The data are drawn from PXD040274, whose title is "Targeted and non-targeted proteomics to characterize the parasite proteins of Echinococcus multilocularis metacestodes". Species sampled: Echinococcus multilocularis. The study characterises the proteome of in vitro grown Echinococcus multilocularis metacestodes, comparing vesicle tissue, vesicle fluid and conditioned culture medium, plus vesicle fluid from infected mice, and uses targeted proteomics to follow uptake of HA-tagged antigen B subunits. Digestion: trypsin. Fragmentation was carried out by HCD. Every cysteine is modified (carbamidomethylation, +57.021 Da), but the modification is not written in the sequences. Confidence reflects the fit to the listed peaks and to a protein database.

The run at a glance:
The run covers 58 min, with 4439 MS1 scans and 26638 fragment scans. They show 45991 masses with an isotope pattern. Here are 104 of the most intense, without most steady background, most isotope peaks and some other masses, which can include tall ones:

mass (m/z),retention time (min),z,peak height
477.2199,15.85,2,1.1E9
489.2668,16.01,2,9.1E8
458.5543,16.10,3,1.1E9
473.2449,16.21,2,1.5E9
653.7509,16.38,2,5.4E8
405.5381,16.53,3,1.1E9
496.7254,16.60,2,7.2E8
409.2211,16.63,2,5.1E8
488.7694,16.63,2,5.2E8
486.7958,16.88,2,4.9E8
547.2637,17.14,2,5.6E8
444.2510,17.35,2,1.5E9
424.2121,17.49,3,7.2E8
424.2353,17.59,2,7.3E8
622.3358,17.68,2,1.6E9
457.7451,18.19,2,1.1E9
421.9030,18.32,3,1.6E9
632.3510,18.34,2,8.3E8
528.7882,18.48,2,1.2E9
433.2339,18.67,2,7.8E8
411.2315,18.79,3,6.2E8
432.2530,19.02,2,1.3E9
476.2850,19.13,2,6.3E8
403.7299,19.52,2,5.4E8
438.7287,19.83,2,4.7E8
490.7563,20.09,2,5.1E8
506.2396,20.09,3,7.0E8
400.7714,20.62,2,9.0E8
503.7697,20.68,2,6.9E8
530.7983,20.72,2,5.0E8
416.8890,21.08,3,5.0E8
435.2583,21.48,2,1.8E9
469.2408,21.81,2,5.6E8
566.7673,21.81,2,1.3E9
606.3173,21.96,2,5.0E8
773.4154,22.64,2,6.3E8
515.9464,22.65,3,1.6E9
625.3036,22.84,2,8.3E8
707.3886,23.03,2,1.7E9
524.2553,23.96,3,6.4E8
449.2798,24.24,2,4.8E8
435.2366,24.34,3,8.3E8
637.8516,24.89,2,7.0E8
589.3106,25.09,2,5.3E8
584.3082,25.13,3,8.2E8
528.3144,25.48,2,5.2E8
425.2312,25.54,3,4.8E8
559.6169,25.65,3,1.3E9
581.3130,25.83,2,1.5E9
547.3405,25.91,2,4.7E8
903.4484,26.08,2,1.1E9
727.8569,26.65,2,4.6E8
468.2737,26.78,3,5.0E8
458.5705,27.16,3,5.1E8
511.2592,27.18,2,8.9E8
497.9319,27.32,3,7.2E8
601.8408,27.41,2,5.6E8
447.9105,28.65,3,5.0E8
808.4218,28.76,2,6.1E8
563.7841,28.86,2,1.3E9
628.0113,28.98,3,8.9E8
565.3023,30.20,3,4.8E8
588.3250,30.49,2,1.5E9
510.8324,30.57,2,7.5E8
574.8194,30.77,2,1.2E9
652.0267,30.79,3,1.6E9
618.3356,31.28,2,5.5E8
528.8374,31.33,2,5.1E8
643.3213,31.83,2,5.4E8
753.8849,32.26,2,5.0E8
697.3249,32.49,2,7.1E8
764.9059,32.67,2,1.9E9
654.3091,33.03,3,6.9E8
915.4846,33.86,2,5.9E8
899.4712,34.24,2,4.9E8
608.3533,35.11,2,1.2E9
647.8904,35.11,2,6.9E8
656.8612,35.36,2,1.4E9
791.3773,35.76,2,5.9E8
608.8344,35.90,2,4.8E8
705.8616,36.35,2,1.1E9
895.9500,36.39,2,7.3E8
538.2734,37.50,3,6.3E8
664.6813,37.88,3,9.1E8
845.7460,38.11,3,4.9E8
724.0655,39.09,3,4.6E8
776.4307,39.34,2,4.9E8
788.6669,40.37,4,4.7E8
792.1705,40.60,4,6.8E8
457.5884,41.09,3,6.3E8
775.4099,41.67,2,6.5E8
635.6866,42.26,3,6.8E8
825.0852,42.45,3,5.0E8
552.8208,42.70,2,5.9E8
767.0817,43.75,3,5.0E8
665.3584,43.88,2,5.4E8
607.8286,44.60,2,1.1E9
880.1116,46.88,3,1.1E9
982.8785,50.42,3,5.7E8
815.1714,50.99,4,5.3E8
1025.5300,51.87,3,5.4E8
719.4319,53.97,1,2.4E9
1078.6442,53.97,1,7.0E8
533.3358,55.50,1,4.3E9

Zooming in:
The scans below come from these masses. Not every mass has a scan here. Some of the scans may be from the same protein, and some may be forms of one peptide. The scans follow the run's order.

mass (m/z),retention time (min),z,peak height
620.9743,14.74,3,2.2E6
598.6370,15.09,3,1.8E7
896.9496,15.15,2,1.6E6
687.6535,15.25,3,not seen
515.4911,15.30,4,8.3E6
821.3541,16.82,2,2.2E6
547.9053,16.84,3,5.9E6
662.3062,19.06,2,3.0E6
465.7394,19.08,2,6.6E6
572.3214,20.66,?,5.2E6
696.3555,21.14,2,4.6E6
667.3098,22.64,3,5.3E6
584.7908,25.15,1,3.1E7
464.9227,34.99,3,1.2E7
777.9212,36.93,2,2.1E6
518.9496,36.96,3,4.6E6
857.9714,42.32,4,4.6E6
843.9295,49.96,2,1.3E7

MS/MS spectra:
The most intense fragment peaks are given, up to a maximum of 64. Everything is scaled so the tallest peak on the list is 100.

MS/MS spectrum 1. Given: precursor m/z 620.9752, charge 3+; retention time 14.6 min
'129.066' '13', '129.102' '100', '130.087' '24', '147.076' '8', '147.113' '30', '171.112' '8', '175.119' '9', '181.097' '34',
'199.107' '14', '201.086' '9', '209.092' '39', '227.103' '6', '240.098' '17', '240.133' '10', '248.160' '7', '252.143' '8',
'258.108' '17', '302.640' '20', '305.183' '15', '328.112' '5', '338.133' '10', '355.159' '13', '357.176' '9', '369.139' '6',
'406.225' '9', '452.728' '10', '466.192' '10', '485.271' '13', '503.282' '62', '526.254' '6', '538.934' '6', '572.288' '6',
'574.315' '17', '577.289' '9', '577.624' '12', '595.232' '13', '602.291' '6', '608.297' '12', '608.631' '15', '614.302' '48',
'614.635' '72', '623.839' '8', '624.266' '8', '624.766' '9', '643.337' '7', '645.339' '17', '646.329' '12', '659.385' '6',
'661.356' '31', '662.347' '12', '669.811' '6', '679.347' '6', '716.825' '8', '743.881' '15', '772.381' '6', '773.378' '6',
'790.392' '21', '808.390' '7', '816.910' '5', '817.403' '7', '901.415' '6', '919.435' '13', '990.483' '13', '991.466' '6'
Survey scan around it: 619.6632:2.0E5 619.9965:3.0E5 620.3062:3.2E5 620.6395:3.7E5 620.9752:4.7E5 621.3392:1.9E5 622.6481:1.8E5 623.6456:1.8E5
Explained peaks: -
Likeliest peptide: unidentified

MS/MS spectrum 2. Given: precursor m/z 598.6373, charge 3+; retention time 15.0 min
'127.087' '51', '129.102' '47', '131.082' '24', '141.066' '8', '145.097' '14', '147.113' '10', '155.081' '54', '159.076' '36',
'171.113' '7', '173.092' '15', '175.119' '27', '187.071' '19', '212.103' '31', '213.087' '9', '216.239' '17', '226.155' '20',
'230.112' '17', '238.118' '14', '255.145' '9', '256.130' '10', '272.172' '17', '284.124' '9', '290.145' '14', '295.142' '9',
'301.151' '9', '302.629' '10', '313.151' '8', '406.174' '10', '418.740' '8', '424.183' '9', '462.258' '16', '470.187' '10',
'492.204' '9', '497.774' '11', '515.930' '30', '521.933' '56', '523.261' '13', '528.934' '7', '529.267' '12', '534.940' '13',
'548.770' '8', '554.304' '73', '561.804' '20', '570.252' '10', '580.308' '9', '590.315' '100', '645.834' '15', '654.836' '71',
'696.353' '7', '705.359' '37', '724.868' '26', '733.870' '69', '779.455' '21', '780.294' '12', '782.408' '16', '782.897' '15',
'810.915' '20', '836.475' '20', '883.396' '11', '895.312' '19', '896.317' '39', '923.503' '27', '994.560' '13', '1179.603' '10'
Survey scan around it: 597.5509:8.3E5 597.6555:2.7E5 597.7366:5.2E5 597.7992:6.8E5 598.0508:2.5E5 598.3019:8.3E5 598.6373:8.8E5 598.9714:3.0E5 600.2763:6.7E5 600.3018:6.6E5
Explained peaks: y1 (175.12) | y2 (272.17) | y5 (554.30) | y7 (779.46) | y8 (836.48) | y8(2+) (418.74) | y9 (923.50) | y9(2+) (462.26) | y10(2+) (497.77) | y12(2+) (561.80) | y13(2+) (590.32) | y14(2+) (654.84) | y15(2+) (705.36) | y16(2+) (733.87) | y17(3+) (521.93) | y18(2+) (810.92) | b2 (173.09) | b3 (230.11) | y2-17 (255.15) | y14-18(2+) (645.83) | y15-18(2+) (696.35) | y16-18(2+) (724.87) | b2-18 (155.08) | b3-18 (212.10) | a2 (145.10) | int. TG-28 (131.08) | int. TG-18 (141.07) | int. TG (159.08) | int. EG (187.07) | int. PK (226.16) | int. TGP-18 (238.12) | int. TGP (256.13) | int. TGPG (313.15)
Likeliest peptide: ATGPGTEGGAASGPKPGQPR at M+1 (prob. 99%)
Protein: Cysteine and glycine rich protein 1 (EmuJ_000893500, A0A068YGD9)

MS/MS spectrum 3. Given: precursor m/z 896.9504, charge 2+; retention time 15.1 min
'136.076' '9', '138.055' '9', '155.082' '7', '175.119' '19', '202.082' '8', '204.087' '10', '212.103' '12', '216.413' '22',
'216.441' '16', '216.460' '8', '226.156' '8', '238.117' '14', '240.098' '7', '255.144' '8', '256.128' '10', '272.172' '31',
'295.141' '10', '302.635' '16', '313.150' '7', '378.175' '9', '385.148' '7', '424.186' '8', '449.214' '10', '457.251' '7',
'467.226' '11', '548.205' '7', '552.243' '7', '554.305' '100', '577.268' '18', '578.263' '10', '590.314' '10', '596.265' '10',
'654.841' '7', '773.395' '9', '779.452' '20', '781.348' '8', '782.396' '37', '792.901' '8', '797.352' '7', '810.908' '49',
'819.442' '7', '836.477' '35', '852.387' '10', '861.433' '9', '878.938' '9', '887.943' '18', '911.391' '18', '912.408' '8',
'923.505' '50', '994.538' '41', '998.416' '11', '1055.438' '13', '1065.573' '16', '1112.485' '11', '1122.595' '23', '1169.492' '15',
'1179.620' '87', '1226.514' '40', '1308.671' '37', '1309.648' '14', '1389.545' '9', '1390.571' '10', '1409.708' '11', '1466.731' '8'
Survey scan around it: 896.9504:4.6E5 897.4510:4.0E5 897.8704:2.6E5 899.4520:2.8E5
Explained peaks: y1 (175.12) | y2 (272.17) | y4 (457.25) | y5 (554.31) | y7 (779.45) | y8 (836.48) | y9 (923.51) | y10 (994.54) | y11 (1065.57) | y12 (1122.60) | y13 (1179.62) | y13(2+) (590.31) | y14 (1308.67) | y14(2+) (654.84) | y15 (1409.71) | y16 (1466.73) | y17(2+) (782.40) | y18(2+) (810.91) | y19(2+) (861.43) | y2-17 (255.14) | y8-17 (819.44) | y17-18(2+) (773.40) | b2-18 (155.08) | b3-18 (212.10) | b6-18 (467.23) | b7-18 (596.27) | b10-18 (781.35) | b11-18 (852.39) | precursor-18(2+) (887.94) | int. PK (226.16) | int. TGP-18 (238.12) | int. TGP (256.13) | int. TGPG (313.15)
Likeliest peptide: ATGPGTEGGAASGPKPGQPR (prob. 99%)
Protein: Cysteine and glycine rich protein 1 (EmuJ_000893500, A0A068YGD9)

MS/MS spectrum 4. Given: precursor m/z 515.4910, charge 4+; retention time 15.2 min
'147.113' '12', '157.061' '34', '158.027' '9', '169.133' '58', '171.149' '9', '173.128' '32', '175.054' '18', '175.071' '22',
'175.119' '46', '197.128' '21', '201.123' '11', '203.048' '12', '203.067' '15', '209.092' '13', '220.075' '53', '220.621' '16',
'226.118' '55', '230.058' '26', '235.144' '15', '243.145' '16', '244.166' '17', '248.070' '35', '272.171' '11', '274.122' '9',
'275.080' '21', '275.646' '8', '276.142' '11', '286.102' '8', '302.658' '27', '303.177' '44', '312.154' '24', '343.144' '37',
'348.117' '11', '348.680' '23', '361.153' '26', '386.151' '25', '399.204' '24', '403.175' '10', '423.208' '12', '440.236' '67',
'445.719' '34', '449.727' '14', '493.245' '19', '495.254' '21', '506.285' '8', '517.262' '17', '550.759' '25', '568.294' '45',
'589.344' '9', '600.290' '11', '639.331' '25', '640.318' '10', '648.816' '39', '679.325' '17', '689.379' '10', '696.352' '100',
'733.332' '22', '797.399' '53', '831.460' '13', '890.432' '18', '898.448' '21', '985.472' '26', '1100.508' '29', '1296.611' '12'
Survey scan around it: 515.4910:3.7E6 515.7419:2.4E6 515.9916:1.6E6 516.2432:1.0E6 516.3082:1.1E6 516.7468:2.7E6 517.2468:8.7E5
Explained peaks: y1 (175.12) | y2 (303.18) | y3 (440.24) | y3(2+) (220.62) | y4 (568.29) | y5 (639.33) | y6 (696.35) | y6(2+) (348.68) | y7 (797.40) | y7(2+) (399.20) | y8 (898.45) | y8(2+) (449.73) | y9 (985.47) | y9(2+) (493.25) | y10 (1100.51) | y10(2+) (550.76) | y11(2+) (600.29) | y12(2+) (648.82) | b2 (248.07) | b3 (361.15) | y3-17 (423.21) | y6-17 (679.33) | b2-18 (230.06) | b3-18 (343.14) | a2 (220.08) | int. PV-28 (169.13) | int. SL-28 (173.13) | int. DS-28 (175.07) | int. PV (197.13) | int. SL (201.12) | int. DS (203.07) | int. NK (243.15) | int. LC (274.12) | int. CN (275.08) | int. PVD (312.15) | int. CNK (403.18)
Likeliest peptide: CSLCNKPVDSTTGAQHQR (prob. 99%)
Protein: Cysteine and glycine rich protein 1 (EmuJ_000893500, A0A068YGD9)

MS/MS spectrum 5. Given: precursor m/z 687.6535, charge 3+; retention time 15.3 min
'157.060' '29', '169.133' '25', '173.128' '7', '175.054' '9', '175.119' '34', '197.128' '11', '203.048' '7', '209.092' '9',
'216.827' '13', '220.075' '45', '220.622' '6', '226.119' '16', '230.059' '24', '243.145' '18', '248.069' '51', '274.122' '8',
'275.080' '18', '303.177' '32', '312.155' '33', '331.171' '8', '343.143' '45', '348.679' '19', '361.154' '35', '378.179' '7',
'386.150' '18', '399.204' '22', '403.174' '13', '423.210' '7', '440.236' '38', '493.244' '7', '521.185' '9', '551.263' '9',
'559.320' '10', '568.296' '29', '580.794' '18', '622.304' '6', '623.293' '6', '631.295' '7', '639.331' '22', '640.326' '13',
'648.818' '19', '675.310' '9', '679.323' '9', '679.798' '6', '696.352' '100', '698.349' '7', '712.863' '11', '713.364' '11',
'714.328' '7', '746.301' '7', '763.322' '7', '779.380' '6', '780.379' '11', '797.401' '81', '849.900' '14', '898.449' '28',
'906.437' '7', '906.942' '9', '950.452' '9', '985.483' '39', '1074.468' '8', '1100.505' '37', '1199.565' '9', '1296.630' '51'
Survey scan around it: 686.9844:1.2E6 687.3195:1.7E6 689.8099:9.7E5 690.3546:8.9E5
Explained peaks: y1 (175.12) | y2 (303.18) | y3 (440.24) | y3(2+) (220.62) | y4 (568.30) | y5 (639.33) | y6 (696.35) | y6(2+) (348.68) | y7 (797.40) | y7(2+) (399.20) | y8 (898.45) | y9 (985.48) | y9(2+) (493.24) | y10 (1100.51) | y11 (1199.57) | y12 (1296.63) | y12(2+) (648.82) | y13(2+) (712.86) | y15(2+) (849.90) | y16(2+) (906.44) | b2 (248.07) | b3 (361.15) | b4 (521.19) | b6 (763.32) | b9 (1074.47) | y3-17 (423.21) | y4-17 (551.26) | y5-17 (622.30) | y6-17 (679.32) | y7-17 (780.38) | b2-18 (230.06) | b3-18 (343.14) | b6-17 (746.30) | a2 (220.08) | int. PV-28 (169.13) | int. PV (197.13) | int. NK (243.15) | int. LC (274.12) | int. CN (275.08) | int. PVD (312.16) | int. CNK (403.17) | y13(2+)+i (713.36) | y16(2+)+i (906.94)
Likeliest peptide: CSLCNKPVDSTTGAQHQR at M+2 (prob. 99%)
Protein: Cysteine and glycine rich protein 1 (EmuJ_000893500, A0A068YGD9)

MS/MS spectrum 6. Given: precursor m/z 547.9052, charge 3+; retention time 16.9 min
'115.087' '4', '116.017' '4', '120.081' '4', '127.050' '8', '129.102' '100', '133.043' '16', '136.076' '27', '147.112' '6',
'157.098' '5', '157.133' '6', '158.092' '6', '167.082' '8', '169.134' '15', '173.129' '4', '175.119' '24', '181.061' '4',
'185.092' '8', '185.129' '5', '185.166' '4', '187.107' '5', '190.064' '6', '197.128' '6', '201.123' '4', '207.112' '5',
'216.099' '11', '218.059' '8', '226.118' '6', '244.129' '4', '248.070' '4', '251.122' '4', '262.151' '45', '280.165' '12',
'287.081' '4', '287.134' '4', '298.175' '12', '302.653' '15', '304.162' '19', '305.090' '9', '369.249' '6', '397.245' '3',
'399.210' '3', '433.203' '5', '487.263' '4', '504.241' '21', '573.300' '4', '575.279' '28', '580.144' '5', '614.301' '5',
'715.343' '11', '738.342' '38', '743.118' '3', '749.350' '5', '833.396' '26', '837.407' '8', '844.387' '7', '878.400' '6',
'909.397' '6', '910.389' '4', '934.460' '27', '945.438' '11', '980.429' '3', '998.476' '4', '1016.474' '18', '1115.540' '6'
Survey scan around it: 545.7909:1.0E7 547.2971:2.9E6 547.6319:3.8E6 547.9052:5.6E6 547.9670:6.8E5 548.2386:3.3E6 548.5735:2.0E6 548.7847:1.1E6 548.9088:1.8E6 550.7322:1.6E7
Explained peaks: y1 (175.12) | y2 (304.16) | y3 (433.20) | y4 (504.24) | y5 (575.28) | y6 (738.34) | y7 (837.41) | y8 (934.46) | b2 (218.06) | b3 (305.09) | b5 (580.14) | y1-17 (158.09) | y2-17 (287.13) | b3-18 (287.08) | a1 (133.04) | a2 (190.06) | immonium Y (136.08)
Likeliest peptide: CGSCDKPVYAAEER (prob. 99%)
Protein: Cysteine and glycine rich protein 1 (EmuJ_000893500, A0A068YGD9)
Probably co-isolated: VKPSLVATETSQHSR (3+), giving y2 (262.15) | y3 (399.21) | y5 (614.30) | y6 (715.34) | y7 (844.39) | y8 (945.44) | y9 (1016.47) | y10 (1115.54)

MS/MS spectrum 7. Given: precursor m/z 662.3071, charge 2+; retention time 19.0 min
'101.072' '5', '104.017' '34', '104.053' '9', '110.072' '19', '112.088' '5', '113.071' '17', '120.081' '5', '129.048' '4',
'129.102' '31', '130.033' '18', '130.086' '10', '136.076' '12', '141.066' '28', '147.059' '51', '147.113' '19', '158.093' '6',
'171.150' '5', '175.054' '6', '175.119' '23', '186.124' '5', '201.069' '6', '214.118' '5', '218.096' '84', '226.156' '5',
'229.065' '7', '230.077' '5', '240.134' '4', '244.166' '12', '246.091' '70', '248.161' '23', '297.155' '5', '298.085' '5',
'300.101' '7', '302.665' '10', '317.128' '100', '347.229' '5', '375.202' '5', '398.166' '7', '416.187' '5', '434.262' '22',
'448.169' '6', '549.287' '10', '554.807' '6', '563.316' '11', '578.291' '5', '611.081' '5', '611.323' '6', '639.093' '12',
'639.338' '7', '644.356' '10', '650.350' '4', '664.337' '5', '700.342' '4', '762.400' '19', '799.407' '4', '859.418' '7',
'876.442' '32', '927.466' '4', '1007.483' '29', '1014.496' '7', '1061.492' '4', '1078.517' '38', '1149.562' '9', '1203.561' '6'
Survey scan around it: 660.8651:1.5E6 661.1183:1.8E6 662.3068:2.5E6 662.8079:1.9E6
Explained peaks: y1 (175.12) | y5 (700.34) | y6 (799.41) | y7 (927.47) | y8 (1014.50) | y1-17 (158.09) | immonium Q (101.07) | immonium H (110.07) | immonium R-17 (112.09) | immonium F (120.08) | immonium Y (136.08)
Likeliest peptide: GDHSQVSFYQR (prob. 90%)
Protein: CD36 class B scavenger receptor (A0A068Y9I8)

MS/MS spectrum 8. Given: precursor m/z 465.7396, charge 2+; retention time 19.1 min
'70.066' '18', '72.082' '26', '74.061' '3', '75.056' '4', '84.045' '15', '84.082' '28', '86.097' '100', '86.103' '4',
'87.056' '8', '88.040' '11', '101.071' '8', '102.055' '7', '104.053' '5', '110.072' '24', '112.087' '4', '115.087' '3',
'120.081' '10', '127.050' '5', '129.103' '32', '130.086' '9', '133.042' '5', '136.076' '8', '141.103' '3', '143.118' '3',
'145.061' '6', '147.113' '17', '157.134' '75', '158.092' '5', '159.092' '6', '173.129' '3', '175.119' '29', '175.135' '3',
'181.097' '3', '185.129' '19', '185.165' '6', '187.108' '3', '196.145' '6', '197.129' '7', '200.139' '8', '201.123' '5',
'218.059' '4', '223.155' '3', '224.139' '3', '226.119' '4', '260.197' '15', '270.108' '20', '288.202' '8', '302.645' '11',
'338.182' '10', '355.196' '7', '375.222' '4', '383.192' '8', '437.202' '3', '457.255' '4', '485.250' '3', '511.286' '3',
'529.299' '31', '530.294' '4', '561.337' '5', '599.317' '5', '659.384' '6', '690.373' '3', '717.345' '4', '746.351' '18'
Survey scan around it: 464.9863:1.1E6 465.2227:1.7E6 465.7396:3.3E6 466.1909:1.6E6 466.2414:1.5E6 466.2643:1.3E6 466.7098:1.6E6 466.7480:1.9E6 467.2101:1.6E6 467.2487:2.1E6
Explained peaks: y1 (147.11) | y2 (260.20) | y3 (375.22) | y5 (529.30) | y7 (746.35) | b2 (185.13) | y1-18 (129.10) | y1-17 (130.09) | y5-18 (511.29) | b3-18 (224.14) | a2 (157.13) | int. GC (218.06) | int. PGD (270.11) | int. PGDL (383.19) | immonium P (70.07) | immonium K-17 (84.08) | immonium L/I (86.10) | immonium D (88.04) | immonium C(cam) (133.04)
Likeliest peptide: AIGCPGDLK (prob. 99%)
Protein: Cysteine and glycine rich protein 1 (EmuJ_000893500, A0A068YGD9)

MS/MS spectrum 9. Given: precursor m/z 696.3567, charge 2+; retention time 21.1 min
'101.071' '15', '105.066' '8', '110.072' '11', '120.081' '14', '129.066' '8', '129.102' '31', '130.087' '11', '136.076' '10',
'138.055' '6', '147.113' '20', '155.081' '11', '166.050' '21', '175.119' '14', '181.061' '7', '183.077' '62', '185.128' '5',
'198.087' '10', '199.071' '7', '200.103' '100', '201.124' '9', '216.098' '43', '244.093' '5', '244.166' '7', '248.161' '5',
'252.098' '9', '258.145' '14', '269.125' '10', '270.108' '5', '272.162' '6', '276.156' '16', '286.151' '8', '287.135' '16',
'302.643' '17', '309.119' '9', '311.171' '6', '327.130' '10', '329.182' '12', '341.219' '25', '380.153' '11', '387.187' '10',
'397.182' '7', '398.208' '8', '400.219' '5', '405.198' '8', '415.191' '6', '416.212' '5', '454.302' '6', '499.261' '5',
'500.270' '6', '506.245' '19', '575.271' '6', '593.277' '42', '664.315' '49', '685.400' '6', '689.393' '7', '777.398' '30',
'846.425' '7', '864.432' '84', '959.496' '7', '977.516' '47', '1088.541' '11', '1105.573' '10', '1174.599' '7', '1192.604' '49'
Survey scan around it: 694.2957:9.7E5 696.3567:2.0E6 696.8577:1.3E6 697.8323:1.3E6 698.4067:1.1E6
Explained peaks: y1 (147.11) | y2 (276.16) | y3 (405.20) | y4 (506.25) | y5 (593.28) | y6 (664.32) | y7 (777.40) | y8 (864.43) | y9 (977.52) | y10 (1105.57) | y11 (1192.60) | b2 (200.10) | b3 (287.14) | b4 (415.19) | y1-18 (129.10) | y1-17 (130.09) | y2-18 (258.15) | y3-18 (387.19) | y5-18 (575.27) | y8-18 (846.43) | y9-18 (959.50) | y10-17 (1088.54) | y11-18 (1174.60) | b2-17 (183.08) | b3-18 (269.13) | b3-17 (270.11) | b4-18 (397.18) | int. LA (185.13) | int. QS-18 (198.09) | int. LS (201.12) | int. QS (216.10) | int. SLA (272.16) | int. SQL-18 (311.17) | int. SQL (329.18) | int. SQLS (416.21) | immonium Q (101.07)
Likeliest peptide: AQSQLSLASTEEK (prob. 99%)
Protein: F-ATPase delta subunit (A0A068YA63)

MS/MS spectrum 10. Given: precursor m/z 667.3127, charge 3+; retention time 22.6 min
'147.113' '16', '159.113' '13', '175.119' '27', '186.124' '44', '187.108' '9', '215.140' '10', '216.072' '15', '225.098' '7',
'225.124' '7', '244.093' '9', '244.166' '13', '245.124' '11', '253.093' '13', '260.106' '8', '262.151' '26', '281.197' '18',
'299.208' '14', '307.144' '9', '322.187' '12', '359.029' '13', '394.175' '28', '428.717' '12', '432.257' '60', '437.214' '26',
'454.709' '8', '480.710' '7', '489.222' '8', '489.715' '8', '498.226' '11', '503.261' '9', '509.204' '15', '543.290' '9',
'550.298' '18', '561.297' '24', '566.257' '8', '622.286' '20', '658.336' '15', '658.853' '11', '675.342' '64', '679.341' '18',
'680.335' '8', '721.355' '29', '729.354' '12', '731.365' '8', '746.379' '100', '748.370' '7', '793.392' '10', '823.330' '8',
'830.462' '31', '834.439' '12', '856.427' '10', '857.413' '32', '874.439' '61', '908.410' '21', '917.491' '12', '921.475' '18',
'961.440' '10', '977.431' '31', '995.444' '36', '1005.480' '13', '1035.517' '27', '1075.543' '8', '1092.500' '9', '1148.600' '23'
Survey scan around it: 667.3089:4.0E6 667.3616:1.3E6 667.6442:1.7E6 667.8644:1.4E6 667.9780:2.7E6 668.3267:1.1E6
Explained peaks: y1 (175.12) | y2 (262.15) | y4 (432.26) | y5 (561.30) | y6 (675.34) | y7 (746.38) | y8 (874.44) | y9 (1005.48) | y10 (1092.50) | b3 (322.19) | b4 (437.21) | b5 (550.30) | b6 (679.34) | b8 (908.41) | b8(2+) (454.71) | b9 (995.44) | b9(2+) (498.23) | y2-17 (245.12) | y5-18 (543.29) | y7-17 (729.35) | y8-18 (856.43) | y8-17 (857.41) | y8-18(2+) (428.72) | b9-18 (977.43) | b9-18(2+) (489.22) | b9-17(2+) (489.72) | int. HD-28 (225.10) | int. EN (244.09) | int. HD (253.09) | int. MQ (260.11)
Likeliest peptide: LAHDLENDSMQANEGISR (prob. 99%)
Protein: Dentin sialophosphoprotein (EmuJ_000750800, A0A068YCE1)

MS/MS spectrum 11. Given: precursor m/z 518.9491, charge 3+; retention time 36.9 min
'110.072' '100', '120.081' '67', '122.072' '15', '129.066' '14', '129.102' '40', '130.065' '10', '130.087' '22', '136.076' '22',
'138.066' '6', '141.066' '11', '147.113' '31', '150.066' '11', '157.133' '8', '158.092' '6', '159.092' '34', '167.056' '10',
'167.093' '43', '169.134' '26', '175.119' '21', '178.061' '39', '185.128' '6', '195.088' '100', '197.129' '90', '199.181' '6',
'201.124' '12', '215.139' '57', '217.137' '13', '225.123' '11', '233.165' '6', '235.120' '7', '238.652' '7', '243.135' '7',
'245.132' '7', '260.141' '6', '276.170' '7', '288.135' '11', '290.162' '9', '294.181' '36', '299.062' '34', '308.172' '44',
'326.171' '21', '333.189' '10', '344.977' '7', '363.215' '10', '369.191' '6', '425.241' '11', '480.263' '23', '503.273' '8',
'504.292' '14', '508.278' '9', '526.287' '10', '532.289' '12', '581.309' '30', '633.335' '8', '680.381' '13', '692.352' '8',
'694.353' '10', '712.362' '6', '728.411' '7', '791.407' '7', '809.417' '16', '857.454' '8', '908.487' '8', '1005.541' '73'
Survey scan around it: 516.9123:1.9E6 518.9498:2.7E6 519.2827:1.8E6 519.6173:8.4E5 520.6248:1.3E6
Explained peaks: y1 (147.11) | y2 (294.18) | y3 (480.26) | y4 (581.31) | y5 (680.38) | y6 (809.42) | y7 (908.49) | y8 (1005.54) | y8(2+) (503.27) | b2 (243.14) | y1-18 (129.10) | y1-17 (130.09) | y2-18 (276.17) | y6-18 (791.41) | b2-18 (225.12) | b5-18 (532.29) | b7-18 (728.41) | b8-18 (857.45) | a2 (215.14) | int. GH-28 (167.09) | int. PV-28 (169.13) | int. GH (195.09) | int. PV (197.13) | int. VT (201.12) | int. HP (235.12) | int. TW-28 (260.14) | int. TW (288.14) | int. LGH (308.17) | int. PVE (326.17) | int. PVEV (425.24) | int. PVEVT (526.29) | int. PVEVTW (712.36) | immonium H (110.07) | immonium F (120.08) | immonium W (159.09)
Likeliest peptide: ELLGHPVEVTWFK (prob. 99%)
Protein: Dentin sialophosphoprotein (EmuJ_000750800, A0A068YCE1)

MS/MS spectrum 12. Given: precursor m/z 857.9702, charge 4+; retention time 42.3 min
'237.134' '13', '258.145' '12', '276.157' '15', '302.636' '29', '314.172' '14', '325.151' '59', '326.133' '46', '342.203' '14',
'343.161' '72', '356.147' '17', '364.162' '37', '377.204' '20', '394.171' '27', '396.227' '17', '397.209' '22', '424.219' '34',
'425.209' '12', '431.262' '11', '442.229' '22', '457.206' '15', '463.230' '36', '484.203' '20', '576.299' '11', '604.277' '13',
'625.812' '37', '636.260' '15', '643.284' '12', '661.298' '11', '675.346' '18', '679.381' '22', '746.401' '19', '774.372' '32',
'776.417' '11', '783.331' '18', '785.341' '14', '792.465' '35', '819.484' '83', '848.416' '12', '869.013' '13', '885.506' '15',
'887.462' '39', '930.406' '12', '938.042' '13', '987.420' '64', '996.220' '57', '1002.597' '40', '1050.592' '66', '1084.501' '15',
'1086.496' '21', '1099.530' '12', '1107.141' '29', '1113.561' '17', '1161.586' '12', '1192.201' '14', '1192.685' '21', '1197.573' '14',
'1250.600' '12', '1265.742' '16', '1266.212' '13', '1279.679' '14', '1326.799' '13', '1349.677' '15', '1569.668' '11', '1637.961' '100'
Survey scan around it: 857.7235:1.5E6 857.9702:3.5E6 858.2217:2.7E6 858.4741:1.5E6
Explained peaks: y2 (276.16) | y3 (377.20) | y9 (885.51) | y16 (1637.96) | y16(2+) (819.48) | y17(2+) (869.01) | y20(2+) (1050.59) | y21(2+) (1107.14) | y23(2+) (1192.20) | y24(2+) (1265.74) | y30(3+) (996.22) | b3 (343.16) | b4 (442.23) | y2-18 (258.15) | b3-18 (325.15) | b3-17 (326.13) | b4-18 (424.22) | b4-17 (425.21) | b12-18 (1084.50) | int. HV (237.13) | int. VDV (314.17) | int. PEH (364.16) | int. PGSSGA (457.21) | int. PEHV (463.23)
Likeliest peptide: QVDVPGSSGAFGILPEHVPTIATLRPGVVGVTEK at M+1 (prob. 90%)
Protein: F-ATPase delta subunit (A0A068YA63)

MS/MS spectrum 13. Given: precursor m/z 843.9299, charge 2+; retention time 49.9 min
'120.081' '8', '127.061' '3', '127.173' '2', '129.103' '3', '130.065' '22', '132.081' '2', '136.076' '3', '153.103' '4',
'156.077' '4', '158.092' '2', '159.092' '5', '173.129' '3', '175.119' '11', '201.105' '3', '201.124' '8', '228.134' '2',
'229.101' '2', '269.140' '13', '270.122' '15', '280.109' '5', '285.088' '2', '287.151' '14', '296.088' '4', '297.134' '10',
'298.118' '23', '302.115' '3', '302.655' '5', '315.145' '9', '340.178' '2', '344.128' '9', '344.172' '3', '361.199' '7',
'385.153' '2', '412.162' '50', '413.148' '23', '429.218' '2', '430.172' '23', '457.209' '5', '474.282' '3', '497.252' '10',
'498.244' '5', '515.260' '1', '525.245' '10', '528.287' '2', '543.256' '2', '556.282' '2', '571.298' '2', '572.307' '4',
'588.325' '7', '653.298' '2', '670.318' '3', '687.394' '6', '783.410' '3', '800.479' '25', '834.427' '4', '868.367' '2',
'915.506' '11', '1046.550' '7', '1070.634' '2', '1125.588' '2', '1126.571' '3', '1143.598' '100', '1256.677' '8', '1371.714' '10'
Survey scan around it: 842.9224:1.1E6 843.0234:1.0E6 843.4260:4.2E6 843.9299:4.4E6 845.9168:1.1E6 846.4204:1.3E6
Explained peaks: y1 (175.12) | y2 (361.20) | y3 (474.28) | y4 (588.33) | y5 (687.39) | y6 (800.48) | y7 (915.51) | y8 (1046.55) | y9 (1143.60) | y9(2+) (572.31) | y10 (1256.68) | y11 (1371.71) | b2 (315.15) | b3 (430.17) | b4 (543.26) | y1-17 (158.09) | y2-17 (344.17) | y4-17 (571.30) | y8-17(2+) (515.26) | y9-18 (1125.59) | y9-17 (1126.57) | b2-18 (297.13) | b2-17 (298.12) | b3-18 (412.16) | b3-17 (413.15) | b4-18 (525.25) | b7-18 (868.37) | a2 (287.15) | precursor-18(2+) (834.43) | int. PM-28 (201.11) | int. NI (228.13) | int. PM (229.10) | int. WD (302.12) | int. PMD (344.13) | int. DIPM (457.21) | int. PMDLV (556.28) | immonium W (159.09)
Likeliest peptide: QWDIPMDLVNIWR at M+1 (prob. 90%)

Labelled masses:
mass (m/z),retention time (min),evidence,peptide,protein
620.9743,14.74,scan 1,no label,-
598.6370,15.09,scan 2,ATGPGTEGGAASGPKPGQPR at M+1,Cysteine and glycine rich protein 1 (A0A068YGD9)
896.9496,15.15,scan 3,ATGPGTEGGAASGPKPGQPR,Cysteine and glycine rich protein 1 (A0A068YGD9)
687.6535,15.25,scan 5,CSLCNKPVDSTTGAQHQR at M+2,Cysteine and glycine rich protein 1 (A0A068YGD9)
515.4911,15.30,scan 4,CSLCNKPVDSTTGAQHQR,Cysteine and glycine rich protein 1 (A0A068YGD9)
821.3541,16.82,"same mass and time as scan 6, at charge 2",CGSCDKPVYAAEER,Cysteine and glycine rich protein 1 (A0A068YGD9)
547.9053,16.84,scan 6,CGSCDKPVYAAEER,Cysteine and glycine rich protein 1 (A0A068YGD9)
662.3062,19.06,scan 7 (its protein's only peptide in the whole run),GDHSQVSFYQR,CD36 class B scavenger receptor (A0A068Y9I8) (rests on one peptide)
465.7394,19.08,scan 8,AIGCPGDLK,Cysteine and glycine rich protein 1 (A0A068YGD9)
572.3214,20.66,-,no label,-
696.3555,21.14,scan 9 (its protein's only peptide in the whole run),AQSQLSLASTEEK,F-ATPase delta subunit (A0A068YA63) (rests on one peptide)
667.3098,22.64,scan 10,LAHDLENDSMQANEGISR,Dentin sialophosphoprotein (A0A068YCE1)
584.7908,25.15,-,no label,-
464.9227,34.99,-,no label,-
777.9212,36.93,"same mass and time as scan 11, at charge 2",ELLGHPVEVTWFK,Dentin sialophosphoprotein (A0A068YCE1)
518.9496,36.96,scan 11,ELLGHPVEVTWFK,Dentin sialophosphoprotein (A0A068YCE1)
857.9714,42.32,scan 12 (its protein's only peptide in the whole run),QVDVPGSSGAFGILPEHVPTIATLRPGVVGVTEK at M+1,F-ATPase delta subunit (A0A068YA63) (rests on one peptide)
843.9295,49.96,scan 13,QWDIPMDLVNIWR at M+1,-

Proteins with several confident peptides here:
- Scans 2, 3, 4, 5, 6 and 8: 4 peptides of Cysteine and glycine rich protein 1 (EmuJ_000893500, A0A068YGD9). These scans cover residues 5-18, 32-49, 80-99 and 121-129 of its 183 residues.
- Scans 9 and 12: 2 peptides of F-ATPase delta subunit (A0A068YA63). These scans cover residues 48-81 and 128-140 of its 158 residues.
- Scans 10 and 11: 2 peptides of Dentin sialophosphoprotein (EmuJ_000750800, A0A068YCE1). These scans cover residues 86-98 and 186-203 of its 555 residues.